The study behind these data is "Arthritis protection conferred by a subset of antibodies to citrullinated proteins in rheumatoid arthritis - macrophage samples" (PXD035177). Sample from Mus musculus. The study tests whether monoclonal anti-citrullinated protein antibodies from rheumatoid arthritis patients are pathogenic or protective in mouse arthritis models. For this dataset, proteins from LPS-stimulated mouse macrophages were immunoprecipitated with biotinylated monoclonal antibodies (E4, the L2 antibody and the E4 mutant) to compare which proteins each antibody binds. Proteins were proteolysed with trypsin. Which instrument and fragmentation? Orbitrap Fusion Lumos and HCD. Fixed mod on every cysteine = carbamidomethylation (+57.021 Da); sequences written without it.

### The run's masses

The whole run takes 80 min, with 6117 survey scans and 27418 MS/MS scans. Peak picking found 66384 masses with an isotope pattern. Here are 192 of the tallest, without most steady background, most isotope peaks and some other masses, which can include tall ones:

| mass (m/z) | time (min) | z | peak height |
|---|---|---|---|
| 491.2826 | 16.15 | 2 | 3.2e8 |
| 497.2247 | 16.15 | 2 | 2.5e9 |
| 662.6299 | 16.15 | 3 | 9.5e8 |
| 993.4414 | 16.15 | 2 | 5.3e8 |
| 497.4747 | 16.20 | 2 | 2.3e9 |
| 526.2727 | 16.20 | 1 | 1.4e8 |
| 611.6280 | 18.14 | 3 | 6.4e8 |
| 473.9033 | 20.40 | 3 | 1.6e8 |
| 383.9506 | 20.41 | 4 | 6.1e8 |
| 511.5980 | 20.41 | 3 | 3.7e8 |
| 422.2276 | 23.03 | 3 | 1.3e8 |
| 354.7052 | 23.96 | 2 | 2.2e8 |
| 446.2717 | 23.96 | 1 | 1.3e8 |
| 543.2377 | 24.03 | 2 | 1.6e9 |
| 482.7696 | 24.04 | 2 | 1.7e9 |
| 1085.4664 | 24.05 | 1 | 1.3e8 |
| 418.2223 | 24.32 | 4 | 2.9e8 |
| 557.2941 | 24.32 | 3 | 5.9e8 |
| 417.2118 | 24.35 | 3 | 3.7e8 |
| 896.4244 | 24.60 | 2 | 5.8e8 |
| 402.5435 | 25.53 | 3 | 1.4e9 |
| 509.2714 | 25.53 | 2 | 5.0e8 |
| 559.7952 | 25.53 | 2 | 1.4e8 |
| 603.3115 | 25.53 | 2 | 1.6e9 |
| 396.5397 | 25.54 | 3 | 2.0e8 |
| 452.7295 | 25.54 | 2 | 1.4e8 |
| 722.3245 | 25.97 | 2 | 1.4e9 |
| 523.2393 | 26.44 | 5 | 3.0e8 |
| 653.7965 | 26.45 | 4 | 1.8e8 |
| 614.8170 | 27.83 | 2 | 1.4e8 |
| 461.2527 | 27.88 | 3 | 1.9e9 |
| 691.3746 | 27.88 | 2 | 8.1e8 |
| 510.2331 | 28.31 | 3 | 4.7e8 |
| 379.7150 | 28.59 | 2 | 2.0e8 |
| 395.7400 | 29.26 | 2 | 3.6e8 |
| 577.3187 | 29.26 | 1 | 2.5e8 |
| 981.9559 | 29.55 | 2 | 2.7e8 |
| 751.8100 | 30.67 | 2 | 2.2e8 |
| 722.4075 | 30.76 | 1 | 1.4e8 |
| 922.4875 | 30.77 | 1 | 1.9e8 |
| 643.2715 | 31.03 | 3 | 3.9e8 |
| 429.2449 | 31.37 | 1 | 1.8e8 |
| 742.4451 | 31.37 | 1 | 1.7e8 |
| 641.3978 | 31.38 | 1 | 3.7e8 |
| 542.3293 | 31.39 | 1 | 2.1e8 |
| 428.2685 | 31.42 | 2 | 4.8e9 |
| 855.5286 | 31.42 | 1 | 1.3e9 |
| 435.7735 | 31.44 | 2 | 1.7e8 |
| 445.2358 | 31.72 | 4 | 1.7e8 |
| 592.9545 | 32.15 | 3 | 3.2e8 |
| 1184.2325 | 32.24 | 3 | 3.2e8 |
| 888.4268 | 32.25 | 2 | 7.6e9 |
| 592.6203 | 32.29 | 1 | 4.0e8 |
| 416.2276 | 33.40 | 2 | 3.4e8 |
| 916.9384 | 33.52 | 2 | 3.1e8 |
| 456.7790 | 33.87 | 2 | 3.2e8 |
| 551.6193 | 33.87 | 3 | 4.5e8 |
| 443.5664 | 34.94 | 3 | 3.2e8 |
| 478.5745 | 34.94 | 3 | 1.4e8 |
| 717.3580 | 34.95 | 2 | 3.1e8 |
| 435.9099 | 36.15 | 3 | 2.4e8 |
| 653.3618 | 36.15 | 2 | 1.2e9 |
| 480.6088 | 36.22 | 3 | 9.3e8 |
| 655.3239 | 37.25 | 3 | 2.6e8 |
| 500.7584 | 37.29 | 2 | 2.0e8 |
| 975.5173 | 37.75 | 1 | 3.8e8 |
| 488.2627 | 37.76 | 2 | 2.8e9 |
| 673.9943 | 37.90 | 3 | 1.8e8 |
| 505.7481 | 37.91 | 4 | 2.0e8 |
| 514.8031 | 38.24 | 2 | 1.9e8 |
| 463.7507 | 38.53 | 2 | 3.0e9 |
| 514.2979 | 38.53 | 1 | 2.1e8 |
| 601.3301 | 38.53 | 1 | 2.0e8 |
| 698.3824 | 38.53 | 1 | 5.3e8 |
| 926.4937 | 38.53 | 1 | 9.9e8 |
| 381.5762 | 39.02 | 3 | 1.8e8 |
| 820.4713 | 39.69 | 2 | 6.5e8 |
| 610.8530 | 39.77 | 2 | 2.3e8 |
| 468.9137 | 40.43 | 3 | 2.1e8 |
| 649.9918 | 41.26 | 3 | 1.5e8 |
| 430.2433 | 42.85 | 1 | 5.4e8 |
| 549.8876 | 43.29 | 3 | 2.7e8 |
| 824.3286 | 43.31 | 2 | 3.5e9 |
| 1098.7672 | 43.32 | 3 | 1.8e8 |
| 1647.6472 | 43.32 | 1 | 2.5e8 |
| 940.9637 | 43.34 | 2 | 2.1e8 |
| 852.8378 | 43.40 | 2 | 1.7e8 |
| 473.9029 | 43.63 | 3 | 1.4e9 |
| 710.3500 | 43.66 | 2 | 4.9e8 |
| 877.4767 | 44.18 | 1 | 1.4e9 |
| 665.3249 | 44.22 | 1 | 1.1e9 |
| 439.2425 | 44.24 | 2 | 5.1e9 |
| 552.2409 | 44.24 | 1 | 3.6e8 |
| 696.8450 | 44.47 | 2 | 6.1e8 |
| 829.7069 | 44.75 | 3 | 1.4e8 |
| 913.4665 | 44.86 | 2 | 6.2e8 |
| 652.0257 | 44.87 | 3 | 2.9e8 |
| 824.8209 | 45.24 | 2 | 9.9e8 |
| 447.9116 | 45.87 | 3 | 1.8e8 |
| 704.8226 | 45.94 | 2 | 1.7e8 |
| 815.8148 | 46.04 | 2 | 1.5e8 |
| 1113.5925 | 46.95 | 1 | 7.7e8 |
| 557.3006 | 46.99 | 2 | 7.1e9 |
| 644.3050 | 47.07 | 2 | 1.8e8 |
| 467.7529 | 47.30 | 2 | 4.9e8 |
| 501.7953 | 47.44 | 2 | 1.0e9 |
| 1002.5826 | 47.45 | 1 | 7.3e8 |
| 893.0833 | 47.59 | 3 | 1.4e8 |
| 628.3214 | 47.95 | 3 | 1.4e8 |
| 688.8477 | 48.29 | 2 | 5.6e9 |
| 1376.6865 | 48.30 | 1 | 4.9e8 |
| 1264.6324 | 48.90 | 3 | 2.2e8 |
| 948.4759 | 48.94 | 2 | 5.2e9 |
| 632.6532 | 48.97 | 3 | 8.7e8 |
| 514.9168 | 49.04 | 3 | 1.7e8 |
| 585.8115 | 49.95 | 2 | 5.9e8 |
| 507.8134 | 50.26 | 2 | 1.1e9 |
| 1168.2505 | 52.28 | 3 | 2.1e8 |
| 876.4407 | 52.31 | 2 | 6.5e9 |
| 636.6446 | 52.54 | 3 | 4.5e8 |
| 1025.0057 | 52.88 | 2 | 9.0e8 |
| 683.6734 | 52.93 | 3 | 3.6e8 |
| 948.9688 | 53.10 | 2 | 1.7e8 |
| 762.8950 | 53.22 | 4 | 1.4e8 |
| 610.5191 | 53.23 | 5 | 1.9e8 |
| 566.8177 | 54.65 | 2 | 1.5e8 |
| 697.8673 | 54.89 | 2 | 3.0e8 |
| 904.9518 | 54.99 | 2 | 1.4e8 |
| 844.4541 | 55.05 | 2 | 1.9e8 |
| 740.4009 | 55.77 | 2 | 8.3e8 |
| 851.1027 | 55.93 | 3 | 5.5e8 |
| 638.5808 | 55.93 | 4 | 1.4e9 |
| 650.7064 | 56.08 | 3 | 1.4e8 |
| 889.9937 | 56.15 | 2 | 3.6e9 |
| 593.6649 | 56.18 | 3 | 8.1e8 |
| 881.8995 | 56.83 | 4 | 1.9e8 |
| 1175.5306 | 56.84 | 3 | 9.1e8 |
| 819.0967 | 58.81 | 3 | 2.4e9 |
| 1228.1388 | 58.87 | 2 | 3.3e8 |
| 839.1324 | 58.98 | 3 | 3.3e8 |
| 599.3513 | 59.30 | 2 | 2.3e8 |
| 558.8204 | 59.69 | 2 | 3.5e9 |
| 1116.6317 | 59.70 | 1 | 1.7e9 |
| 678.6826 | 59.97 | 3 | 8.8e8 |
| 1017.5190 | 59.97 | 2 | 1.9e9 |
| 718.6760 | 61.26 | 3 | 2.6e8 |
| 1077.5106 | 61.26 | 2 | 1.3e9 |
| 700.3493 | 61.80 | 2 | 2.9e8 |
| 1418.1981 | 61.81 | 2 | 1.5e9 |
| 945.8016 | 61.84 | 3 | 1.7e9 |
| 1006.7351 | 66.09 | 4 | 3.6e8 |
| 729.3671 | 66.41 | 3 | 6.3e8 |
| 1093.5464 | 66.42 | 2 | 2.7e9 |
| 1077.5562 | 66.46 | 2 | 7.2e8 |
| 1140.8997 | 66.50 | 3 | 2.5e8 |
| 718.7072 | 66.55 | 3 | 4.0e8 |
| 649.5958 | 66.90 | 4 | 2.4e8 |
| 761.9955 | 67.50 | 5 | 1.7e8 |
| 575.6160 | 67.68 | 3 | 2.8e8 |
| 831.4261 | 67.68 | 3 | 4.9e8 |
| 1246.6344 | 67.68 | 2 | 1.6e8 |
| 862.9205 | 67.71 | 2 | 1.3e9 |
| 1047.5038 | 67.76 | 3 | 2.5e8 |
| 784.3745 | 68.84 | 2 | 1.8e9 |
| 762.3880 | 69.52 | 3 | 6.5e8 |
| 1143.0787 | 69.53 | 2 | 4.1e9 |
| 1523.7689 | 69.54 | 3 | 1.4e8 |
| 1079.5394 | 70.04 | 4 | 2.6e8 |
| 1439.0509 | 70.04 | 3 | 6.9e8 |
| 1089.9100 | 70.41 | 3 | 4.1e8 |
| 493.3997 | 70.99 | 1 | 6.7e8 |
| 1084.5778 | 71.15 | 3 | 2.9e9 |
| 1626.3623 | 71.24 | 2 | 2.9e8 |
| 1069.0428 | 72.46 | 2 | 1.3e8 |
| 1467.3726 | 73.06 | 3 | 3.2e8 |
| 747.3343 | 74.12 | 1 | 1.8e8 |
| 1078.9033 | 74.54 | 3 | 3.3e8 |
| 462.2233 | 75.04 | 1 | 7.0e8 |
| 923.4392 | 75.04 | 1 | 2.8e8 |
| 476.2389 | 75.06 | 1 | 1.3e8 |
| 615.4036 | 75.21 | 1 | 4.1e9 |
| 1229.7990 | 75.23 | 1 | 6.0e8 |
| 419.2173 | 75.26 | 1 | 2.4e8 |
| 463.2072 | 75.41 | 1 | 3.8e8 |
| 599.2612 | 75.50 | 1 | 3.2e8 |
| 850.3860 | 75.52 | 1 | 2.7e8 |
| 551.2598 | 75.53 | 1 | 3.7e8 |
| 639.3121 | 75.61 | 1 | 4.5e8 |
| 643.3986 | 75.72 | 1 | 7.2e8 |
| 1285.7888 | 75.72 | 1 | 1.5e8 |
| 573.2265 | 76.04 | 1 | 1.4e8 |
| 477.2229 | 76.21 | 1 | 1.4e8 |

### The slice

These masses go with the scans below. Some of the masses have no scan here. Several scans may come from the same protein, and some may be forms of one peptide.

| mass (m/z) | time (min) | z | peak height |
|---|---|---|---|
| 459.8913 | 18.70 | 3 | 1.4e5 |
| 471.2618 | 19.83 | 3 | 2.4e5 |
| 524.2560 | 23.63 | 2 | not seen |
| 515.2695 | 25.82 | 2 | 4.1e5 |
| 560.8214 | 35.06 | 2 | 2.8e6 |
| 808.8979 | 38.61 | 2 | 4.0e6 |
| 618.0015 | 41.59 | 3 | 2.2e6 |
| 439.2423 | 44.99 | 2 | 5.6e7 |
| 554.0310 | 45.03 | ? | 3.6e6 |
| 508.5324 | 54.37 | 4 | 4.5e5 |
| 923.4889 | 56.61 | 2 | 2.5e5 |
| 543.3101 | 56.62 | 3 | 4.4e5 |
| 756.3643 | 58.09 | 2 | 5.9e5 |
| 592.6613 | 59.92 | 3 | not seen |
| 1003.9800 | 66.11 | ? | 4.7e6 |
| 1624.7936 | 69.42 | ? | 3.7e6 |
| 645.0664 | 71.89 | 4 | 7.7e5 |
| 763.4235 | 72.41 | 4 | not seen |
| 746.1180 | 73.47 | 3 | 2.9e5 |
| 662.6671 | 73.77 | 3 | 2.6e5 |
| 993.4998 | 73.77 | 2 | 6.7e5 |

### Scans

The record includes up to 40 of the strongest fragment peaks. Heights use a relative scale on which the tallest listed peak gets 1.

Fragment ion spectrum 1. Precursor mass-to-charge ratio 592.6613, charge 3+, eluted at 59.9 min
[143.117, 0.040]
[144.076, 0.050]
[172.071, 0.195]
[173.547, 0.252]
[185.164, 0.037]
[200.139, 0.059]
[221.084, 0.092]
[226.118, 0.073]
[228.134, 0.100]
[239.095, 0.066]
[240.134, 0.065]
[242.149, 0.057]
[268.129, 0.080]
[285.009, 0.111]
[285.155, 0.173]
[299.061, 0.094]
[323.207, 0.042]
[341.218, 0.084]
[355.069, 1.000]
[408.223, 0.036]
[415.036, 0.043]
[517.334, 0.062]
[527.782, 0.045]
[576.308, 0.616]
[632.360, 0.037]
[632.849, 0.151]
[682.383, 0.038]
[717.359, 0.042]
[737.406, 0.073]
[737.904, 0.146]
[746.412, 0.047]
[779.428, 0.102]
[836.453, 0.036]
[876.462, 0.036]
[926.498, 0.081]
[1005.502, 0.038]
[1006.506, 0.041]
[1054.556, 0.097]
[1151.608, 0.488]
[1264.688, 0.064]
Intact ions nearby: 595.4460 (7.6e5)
Rank 1: NGLQVLPGAFFDKLEK (firm)
Ion assignments: a2 144.076 | b2 172.071 | QV-CO internal 200.139 | PGA internal 226.118 | QV internal 228.134 | LQ internal 242.149 | b3-NH3 268.129 | b3 285.155 | LQV internal 341.218 | y4 517.334 | y9++ 527.782 | y10++ 576.308 | y5 632.360 | y11++ 632.849 | y12++ 682.383 | y13-H2O++ 737.406 | y13-NH3++ 737.904 | y13++ 746.412 | y7 926.498 | y9 1054.556 | y10 1151.608 | y11 1264.688

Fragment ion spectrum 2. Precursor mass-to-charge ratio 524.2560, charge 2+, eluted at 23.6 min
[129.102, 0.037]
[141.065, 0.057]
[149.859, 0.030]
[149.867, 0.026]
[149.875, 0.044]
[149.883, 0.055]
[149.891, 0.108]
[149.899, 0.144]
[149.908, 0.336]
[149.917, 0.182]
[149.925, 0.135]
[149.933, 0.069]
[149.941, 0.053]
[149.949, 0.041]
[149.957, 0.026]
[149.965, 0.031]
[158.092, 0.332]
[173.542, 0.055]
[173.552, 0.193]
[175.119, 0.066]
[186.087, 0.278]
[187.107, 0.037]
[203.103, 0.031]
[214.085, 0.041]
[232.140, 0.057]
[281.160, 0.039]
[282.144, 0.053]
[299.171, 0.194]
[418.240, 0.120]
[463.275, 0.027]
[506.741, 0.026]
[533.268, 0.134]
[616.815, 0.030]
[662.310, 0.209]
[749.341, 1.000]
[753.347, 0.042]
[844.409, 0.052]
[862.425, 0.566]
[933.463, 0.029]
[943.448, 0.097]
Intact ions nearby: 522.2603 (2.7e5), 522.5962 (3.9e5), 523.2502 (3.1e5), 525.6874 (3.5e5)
Rank 1: NALSEDSVGR (firm)
Ion assignments: a2 158.092 | y1 175.119 | b2 186.087 | SV internal 187.107 | y2 232.140 | b3-H2O 281.160 | b3-NH3 282.144 | b3 299.171 | y4 418.240 | y5 533.268 | y6 662.310 | y7 749.341 | y8-H2O 844.409 | y8 862.425 | y9 933.463

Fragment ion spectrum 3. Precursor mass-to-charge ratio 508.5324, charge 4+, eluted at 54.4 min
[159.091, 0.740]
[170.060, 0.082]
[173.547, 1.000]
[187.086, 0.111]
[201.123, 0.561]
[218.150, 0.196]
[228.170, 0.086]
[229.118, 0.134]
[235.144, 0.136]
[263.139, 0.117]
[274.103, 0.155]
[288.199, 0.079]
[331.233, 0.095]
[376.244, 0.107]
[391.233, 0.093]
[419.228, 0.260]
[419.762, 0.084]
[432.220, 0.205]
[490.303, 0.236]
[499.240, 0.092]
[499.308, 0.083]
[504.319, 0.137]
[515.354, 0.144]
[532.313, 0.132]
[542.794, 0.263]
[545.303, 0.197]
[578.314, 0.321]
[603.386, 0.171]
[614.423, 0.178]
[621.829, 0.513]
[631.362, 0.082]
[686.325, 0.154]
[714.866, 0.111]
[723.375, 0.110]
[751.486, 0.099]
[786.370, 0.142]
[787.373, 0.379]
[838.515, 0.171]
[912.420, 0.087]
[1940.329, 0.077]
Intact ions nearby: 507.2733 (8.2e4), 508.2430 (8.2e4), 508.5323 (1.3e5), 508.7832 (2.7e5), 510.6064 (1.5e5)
Rank 1: VKYVIWSADMSHVALLAK (firm)
Ion assignments: imm W 159.091 | y2-NH3 201.123 | y2 218.150 | b2 228.170 | YV-CO internal 235.144 | YV internal 263.139 | SAD internal 274.103 | y3 331.233 | y7++ 376.244 | b3 391.233 | y8++ 419.762 | b4 490.303 | KYVI internal 504.319 | y5 515.354 | y10++ 542.794 | y11++ 578.314 | b5 603.386 | y6 614.423 | y12++ 621.829 | y13++ 714.866 | y7 751.486 | y8 838.515

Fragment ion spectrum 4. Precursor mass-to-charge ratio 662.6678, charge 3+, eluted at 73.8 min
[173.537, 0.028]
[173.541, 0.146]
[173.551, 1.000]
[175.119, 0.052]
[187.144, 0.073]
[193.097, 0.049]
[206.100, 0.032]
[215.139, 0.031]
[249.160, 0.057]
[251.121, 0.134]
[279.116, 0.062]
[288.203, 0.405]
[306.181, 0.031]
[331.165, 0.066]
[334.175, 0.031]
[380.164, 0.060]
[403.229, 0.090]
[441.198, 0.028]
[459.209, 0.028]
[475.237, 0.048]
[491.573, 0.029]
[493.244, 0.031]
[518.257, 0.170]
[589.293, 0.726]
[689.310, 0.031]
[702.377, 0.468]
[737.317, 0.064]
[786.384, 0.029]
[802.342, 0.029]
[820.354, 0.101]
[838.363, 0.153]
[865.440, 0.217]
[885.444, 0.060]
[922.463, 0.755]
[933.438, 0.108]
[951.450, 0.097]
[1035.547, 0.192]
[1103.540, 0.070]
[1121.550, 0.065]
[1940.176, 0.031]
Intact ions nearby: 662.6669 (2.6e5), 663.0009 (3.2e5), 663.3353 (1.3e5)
Rank 1: MFTLEDTLLGYIADDLR (firm)
Ion assignments: y1 175.119 | TL-CO internal 187.144 | TL internal 215.139 | a2 251.121 | b2 279.116 | y2 288.203 | LGY internal 334.175 | b3 380.164 | y3 403.229 | TLED internal 459.209 | b4-H2O 475.237 | b4 493.244 | y4 518.257 | y5 589.293 | y6 702.377 | b6 737.317 | b7-H2O 820.354 | b7 838.363 | y7 865.440 | y8 922.463 | b8-H2O 933.438 | b8 951.450 | y9 1035.547 | b10-H2O 1103.540 | b10 1121.550

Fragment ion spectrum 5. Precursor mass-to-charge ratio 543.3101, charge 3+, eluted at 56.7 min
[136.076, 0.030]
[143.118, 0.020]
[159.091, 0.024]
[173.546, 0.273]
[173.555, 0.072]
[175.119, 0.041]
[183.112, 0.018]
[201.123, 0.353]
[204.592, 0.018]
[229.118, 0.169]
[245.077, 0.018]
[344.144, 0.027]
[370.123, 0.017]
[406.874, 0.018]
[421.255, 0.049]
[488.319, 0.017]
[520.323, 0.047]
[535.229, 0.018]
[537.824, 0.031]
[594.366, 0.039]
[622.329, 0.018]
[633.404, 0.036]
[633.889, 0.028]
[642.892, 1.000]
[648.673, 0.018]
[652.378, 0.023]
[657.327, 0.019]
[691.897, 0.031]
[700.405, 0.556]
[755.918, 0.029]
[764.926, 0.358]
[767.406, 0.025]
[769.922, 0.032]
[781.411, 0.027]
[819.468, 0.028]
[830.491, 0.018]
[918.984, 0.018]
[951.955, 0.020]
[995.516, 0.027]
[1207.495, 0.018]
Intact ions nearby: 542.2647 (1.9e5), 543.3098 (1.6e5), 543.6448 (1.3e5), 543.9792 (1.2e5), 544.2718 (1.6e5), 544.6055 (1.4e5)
Rank 1: VEDPIRVGEIVVFR (firm)
Ion assignments: y1 175.119 | a2 201.123 | b2 229.118 | ED internal 245.077 | b3 344.144 | y3 421.255 | y4 520.323 | y9++ 537.824 | y10++ 594.366 | y5 633.404 | y11-H2O++ 633.889 | y11++ 642.892 | PIRVGE internal 652.378 | y12-NH3++ 691.897 | y12++ 700.405 | y13-H2O++ 755.918 | y13++ 764.926 | y7 819.468 | b9 995.516

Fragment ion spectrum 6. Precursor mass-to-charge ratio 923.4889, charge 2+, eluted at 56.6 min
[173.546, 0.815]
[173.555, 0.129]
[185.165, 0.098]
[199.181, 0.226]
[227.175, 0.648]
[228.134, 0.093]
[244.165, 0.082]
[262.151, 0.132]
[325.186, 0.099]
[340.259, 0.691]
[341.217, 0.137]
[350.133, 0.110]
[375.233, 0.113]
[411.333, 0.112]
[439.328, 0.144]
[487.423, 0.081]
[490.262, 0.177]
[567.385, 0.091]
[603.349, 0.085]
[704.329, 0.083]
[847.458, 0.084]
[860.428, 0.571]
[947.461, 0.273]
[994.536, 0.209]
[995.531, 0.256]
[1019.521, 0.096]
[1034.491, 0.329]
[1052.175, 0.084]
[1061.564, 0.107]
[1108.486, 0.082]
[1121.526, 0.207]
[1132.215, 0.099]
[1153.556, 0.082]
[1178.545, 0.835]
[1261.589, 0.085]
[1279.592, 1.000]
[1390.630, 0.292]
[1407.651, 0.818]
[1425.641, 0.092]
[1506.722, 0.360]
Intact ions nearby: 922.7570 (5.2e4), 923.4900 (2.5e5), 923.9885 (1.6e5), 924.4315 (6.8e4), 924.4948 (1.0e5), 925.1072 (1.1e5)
Rank 1: LLLVQTGSSSPCLDLSR (firm)
Ion assignments: a2 199.181 | b2 227.175 | VQ internal 228.134 | y2 262.151 | b3 340.259 | LVQ internal 341.217 | y3 375.233 | a4 411.333 | b4 439.328 | y4 490.262 | b5 567.385 | y5 603.349 | y13++ 704.329 | y7 860.428 | y8 947.461 | y9 1034.491 | y10 1121.526 | y11 1178.545 | y12-H2O 1261.589 | y12 1279.592 | y13-NH3 1390.630 | y13 1407.651 | y14 1506.722

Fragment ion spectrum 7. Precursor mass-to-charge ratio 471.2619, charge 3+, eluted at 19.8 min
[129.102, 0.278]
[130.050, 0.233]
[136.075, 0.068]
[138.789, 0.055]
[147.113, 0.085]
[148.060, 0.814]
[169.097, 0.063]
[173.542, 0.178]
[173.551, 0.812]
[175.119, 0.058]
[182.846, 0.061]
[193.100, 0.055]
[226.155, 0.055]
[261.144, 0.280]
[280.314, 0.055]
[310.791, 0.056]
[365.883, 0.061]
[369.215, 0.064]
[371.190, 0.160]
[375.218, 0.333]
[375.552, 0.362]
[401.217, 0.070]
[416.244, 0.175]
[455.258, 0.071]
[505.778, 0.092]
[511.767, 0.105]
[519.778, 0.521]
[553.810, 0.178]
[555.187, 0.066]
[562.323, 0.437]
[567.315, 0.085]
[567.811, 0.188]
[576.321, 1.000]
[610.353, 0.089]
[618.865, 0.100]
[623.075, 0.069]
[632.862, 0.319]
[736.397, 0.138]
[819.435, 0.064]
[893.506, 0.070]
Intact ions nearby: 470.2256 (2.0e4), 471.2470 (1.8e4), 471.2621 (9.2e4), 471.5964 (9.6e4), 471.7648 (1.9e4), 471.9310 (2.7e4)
Rank 1: MKRPPKGNEILE (firm)
Ion assignments: y1-H2O 130.050 | y1 148.060 | PK internal 226.155 | y2 261.144 | b3 416.244 | b8++ 455.258 | b9++ 519.778 | b10-H2O++ 567.315 | b10-NH3++ 567.811 | b10++ 576.321 | b5 610.353 | b11++ 632.862

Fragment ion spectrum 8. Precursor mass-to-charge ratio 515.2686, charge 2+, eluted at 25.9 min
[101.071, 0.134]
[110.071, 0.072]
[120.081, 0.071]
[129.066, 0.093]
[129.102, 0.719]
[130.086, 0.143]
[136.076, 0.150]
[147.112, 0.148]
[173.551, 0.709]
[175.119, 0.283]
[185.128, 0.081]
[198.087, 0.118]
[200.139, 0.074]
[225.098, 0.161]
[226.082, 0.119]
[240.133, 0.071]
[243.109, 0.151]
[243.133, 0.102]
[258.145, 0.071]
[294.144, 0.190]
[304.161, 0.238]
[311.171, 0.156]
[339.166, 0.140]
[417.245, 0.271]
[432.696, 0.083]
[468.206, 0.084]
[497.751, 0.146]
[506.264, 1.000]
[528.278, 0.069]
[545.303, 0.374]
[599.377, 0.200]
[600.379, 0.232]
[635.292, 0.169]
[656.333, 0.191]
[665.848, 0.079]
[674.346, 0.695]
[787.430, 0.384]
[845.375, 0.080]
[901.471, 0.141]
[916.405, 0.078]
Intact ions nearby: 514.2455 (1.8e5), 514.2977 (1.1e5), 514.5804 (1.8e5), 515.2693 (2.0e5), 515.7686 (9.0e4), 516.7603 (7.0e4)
Rank 1: QNIEQLER (firm)
Ion assignments: a1 101.071 | y1 175.119 | b2-H2O 225.098 | b2-NH3 226.082 | b2 243.109 | IE internal 243.133 | y2 304.161 | b3-NH3 339.166 | y3 417.245 | b4-NH3 468.206 | prec-H2O++ 506.264 | y4-NH3 528.278 | y4 545.303 | y5-H2O 656.333 | y5 674.346 | y6 787.430 | y7 901.471

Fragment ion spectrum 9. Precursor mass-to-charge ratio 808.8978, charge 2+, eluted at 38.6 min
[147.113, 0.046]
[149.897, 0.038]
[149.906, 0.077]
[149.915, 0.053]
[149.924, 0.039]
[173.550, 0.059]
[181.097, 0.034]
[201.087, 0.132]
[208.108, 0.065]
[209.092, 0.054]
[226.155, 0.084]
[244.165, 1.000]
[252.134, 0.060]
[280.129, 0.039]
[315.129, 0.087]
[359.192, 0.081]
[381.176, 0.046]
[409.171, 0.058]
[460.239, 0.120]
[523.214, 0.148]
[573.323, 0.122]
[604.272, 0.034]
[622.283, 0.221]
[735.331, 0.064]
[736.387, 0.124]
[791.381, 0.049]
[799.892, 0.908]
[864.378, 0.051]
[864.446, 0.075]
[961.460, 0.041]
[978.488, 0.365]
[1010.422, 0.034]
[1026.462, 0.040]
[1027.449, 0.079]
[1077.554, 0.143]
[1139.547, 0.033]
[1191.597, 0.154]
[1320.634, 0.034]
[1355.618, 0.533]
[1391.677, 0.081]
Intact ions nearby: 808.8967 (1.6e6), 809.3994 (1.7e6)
Rank 1: unknown

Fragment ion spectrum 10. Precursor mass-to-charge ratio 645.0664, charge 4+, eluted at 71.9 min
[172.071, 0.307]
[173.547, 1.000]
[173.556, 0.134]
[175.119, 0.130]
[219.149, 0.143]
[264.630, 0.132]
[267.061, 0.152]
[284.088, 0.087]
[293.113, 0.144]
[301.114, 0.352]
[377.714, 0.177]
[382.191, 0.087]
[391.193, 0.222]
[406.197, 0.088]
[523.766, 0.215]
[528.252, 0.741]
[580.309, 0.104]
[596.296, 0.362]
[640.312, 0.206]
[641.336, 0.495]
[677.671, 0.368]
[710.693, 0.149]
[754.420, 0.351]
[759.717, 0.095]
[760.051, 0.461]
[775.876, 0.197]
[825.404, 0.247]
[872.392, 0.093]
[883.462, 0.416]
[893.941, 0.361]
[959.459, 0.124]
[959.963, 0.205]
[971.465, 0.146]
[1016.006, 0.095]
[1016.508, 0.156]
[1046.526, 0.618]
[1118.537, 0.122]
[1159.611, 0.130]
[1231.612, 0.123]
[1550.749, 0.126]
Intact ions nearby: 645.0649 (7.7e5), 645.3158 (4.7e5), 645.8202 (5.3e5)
Rank 1: NGEFVLMHVDEFIYELLHSER (firm)
Ion assignments: b2 172.071 | y1 175.119 | y4++ 264.630 | b3-NH3 284.088 | YE internal 293.113 | b3 301.114 | y6++ 377.714 | LMH internal 382.191 | y3 391.193 | IYE internal 406.197 | y8++ 523.766 | y4 528.252 | y9++ 580.309 | y14+++ 596.296 | y5 641.336 | y16+++ 677.671 | y17+++ 710.693 | y6 754.420 | y18+++ 759.717 | y12++ 775.876 | y13++ 825.404 | y7 883.462 | y14++ 893.941 | y15++ 959.459 | b16-H2O++ 959.963 | y16++ 1016.006 | y16++ isotope 1016.508 | y8 1046.526 | y9 1159.611 | y12 1550.749

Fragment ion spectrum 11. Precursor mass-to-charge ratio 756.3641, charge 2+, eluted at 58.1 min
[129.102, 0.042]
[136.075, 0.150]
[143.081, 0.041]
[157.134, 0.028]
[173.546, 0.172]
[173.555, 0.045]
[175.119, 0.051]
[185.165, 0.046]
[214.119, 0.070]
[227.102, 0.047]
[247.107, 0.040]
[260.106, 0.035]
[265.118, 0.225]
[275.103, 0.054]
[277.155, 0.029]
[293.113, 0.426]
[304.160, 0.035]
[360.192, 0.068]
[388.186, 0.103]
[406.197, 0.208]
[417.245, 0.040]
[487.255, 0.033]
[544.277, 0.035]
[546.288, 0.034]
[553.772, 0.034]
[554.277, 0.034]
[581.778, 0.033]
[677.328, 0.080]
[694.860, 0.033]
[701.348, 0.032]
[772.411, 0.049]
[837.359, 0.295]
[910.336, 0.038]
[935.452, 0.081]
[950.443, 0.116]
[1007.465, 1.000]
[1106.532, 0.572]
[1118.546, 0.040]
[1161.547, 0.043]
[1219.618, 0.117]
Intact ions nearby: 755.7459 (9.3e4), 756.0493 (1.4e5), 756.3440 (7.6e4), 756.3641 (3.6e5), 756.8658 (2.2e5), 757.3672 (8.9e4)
Rank 1: EYIVGLCMEIER (firm)
Ion assignments: imm Y 136.075 | y1 175.119 | a2 265.118 | b2-H2O 275.103 | YI internal 277.155 | b2 293.113 | y2 304.160 | b3-H2O 388.186 | b3 406.197 | y3 417.245 | b4-H2O 487.255 | b5-H2O 544.277 | y4 546.288 | y9++ 553.772 | y9++ isotope 554.277 | y5 677.328 | y6 837.359 | y7 950.443 | y8 1007.465 | y9 1106.532 | y10 1219.618
Apparently also in the isolation window: RHPYFYAPELLYYANKYNGVFQECCQAEDK/5 at m/z 755.55, with b5 701.348 | y7 910.336 | b7 935.452 | b9 1161.547

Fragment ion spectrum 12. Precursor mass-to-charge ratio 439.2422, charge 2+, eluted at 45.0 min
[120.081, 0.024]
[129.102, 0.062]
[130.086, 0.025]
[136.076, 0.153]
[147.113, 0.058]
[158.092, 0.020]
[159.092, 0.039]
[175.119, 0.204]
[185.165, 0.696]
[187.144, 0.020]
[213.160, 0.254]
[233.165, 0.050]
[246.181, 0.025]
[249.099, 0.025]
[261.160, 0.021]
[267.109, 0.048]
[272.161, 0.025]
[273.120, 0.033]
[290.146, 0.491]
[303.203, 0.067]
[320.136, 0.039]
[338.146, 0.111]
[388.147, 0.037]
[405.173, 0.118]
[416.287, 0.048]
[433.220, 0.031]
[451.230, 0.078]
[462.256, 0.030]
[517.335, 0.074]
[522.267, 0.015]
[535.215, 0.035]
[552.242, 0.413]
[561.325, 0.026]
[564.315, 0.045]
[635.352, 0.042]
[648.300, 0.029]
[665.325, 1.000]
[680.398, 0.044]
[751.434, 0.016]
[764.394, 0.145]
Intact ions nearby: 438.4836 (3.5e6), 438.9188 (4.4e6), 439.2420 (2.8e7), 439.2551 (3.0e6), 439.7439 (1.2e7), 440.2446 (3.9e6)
Rank 1: LFVLDDR (fair)
Ion assignments: imm F 120.081 | y1-NH3 158.092 | y1 175.119 | a2 233.165 | b2 261.160 | y2-NH3 273.120 | y2 290.146 | y3-NH3 388.147 | y3 405.173 | y6 764.394

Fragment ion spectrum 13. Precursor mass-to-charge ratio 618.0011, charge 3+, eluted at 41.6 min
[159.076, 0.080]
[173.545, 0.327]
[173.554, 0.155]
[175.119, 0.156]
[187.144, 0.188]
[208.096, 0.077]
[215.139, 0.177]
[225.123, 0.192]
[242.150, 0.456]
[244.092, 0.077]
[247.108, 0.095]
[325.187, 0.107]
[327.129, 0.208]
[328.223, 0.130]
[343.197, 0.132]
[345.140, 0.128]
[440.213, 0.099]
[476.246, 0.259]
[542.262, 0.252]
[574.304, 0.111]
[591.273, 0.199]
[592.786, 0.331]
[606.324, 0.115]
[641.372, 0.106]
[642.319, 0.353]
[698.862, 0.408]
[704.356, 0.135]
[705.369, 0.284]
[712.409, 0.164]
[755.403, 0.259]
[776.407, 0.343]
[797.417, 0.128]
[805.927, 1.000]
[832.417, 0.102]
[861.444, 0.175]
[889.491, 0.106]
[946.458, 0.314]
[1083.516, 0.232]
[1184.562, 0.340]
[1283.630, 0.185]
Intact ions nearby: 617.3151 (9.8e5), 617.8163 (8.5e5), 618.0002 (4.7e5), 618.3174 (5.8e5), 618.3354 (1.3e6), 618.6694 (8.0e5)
Rank 1: LQTLIVTHNQLDSVDR (firm)
Ion assignments: y1 175.119 | TL-CO internal 187.144 | TL internal 215.139 | b2-NH3 225.123 | b2 242.150 | b3-H2O 325.187 | TLI internal 328.223 | b3 343.197 | y4 476.246 | y9++ 542.262 | y5 591.273 | y10++ 592.786 | y11++ 642.319 | y12++ 698.862 | y6 704.356 | y13++ 755.403 | y14-NH3++ 797.417 | y14++ 805.927 | y7 832.417 | y15-NH3++ 861.444 | y8 946.458 | y9 1083.516 | y10 1184.562 | y11 1283.630

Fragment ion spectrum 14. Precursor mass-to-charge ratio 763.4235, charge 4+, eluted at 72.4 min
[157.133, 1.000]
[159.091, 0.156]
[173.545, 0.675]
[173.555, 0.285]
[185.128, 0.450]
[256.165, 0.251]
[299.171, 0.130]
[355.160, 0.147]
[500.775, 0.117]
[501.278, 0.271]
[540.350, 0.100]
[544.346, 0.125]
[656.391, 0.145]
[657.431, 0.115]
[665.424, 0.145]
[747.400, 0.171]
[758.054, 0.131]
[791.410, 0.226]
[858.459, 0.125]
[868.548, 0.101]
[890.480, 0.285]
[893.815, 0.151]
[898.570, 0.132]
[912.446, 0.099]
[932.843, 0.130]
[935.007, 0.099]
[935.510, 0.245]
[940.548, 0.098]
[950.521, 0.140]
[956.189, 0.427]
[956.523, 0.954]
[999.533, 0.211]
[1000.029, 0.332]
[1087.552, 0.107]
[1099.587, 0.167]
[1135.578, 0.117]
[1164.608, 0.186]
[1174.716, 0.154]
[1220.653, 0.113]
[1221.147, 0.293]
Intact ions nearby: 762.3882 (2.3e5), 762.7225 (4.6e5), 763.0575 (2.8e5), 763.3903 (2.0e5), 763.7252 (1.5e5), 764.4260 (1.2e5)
Rank 1: AIAVQKLESLEDDDVLHYLLQLVQAVK (good)
Ion assignments: a2 157.133 | b2 185.128 | b3 256.165 | AVQ internal 299.171 | y5 544.346 | y11++ 656.391 | y6 657.431 | y8 898.570 | y16++ 935.007 | b9 940.548 | y25+++ 956.189 | y25+++ isotope 956.523 | y17++ 999.533 | y17++ isotope 1000.029 | y19++ 1099.587 | y10 1174.716 | y21++ 1220.653 | y21++ isotope 1221.147

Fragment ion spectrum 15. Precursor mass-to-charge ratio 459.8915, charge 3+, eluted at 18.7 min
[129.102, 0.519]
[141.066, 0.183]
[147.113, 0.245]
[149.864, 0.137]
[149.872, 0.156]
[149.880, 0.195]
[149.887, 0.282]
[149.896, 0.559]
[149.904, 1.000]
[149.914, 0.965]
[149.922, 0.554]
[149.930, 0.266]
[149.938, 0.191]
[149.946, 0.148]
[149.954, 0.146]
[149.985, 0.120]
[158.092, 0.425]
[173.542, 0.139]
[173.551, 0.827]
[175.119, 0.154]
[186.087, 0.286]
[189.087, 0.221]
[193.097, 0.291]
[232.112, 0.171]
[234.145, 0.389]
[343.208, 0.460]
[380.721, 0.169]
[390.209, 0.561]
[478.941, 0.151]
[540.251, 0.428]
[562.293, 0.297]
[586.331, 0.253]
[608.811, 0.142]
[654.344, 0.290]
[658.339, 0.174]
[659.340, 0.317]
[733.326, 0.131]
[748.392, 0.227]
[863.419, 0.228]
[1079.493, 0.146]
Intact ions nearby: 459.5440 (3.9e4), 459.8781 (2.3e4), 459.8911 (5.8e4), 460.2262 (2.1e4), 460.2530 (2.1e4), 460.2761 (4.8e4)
Relative to scan 2, the neutral mass is about 330.16 Da heavier. The peaks in common include scan 2's b2. Shifted by that mass: that scan's y2 to 562.293 (y5 here), y4 to 748.392 (y7 here), y5 to 863.419 (y8 here), y7 to 1079.493 (y10 here).
Rank 1: NALSEDSVGRDSK (firm)
Ion assignments: y1-H2O 129.102 | y1 147.113 | a2 158.092 | b2 186.087 | y2 234.145 | y10++ 540.251 | y5 562.293 | y7 748.392 | y8 863.419 | y10 1079.493

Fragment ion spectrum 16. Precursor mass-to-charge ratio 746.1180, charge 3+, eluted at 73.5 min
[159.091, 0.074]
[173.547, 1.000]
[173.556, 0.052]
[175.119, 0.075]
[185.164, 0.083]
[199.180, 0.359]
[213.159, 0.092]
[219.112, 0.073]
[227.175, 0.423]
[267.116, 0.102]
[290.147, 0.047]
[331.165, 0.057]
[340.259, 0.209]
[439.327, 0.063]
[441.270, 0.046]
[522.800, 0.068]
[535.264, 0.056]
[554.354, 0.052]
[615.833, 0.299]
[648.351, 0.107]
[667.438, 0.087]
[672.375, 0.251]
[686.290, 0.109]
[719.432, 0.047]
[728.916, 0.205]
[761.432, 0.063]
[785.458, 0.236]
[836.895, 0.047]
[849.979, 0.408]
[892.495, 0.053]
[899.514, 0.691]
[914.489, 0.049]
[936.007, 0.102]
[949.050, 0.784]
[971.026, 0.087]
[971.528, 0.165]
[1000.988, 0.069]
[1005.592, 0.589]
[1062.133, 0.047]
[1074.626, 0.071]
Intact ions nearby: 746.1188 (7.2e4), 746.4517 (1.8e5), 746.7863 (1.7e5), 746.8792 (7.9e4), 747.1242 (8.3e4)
Rank 1: LLIVVELLLGEIPDRLQFR (firm)
Ion assignments: y1 175.119 | IV-CO internal 185.164 | a2 199.180 | IV internal 213.159 | b2 227.175 | b3 340.259 | b4 439.327 | IVVE internal 441.270 | y8++ 522.800 | y10++ 615.833 | b6 667.438 | y11++ 672.375 | y5 719.432 | y12++ 728.916 | y13++ 785.458 | y14++ 849.979 | y15++ 899.514 | y7-NH3 914.489 | y16++ 949.050 | y17++ 1005.592 | y18++ 1062.133

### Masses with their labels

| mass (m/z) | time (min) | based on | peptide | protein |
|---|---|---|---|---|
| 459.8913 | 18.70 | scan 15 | NALSEDSVGRDSK | C5ar1 |
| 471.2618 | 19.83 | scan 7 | MKRPPKGNEILE | Degs1 |
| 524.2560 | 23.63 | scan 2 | NALSEDSVGR | C5ar1 |
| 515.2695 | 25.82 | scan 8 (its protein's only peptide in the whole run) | QNIEQLER | Pstpip1 (rests on one peptide) |
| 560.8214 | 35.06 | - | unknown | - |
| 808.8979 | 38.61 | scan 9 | unknown | - |
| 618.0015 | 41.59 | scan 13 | LQTLIVTHNQLDSVDR | Lrrc25 |
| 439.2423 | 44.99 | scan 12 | LFVLDDR (uncertain) | - |
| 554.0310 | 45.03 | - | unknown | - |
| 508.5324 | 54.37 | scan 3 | VKYVIWSADMSHVALLAK | Copa |
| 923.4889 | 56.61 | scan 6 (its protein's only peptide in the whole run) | LLLVQTGSSSPCLDLSR | Pank4 (rests on one peptide) |
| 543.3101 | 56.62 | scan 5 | VEDPIRVGEIVVFR | Sec11a |
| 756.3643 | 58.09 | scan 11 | EYIVGLCMEIER | Copa |
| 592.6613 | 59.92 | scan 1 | NGLQVLPGAFFDKLEK | Lrrc25 |
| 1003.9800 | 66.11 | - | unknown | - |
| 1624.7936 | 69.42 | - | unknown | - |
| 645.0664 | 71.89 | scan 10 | NGEFVLMHVDEFIYELLHSER | Prpf38a |
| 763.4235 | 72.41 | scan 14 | AIAVQKLESLEDDDVLHYLLQLVQAVK | Pik3cg |
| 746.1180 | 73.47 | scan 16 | LLIVVELLLGEIPDRLQFR | Psmd3 |
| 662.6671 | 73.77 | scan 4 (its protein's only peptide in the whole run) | MFTLEDTLLGYIADDLR | Cd38 (rests on one peptide) |
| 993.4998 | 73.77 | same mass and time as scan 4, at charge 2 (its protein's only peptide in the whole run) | MFTLEDTLLGYIADDLR | Cd38 (rests on one peptide) |

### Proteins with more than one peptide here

- Scans 1 and 13: 2 peptides of Leucine-rich repeat-containing protein 25 (Lrrc25, Q8K1T1). These scans cover residues 75-106 of its 297 residues.
- Scans 2 and 15: 2 peptides of C5a anaphylatoxin chemotactic receptor 1 (C5ar1, P30993). These scans cover residues 322-334 of its 351 residues.
- Scans 3 and 11: 2 peptides of Coatomer subunit alpha (Copa, Q8CIE6). These scans cover residues 491-508 and 1059-1070 of its 1224 residues.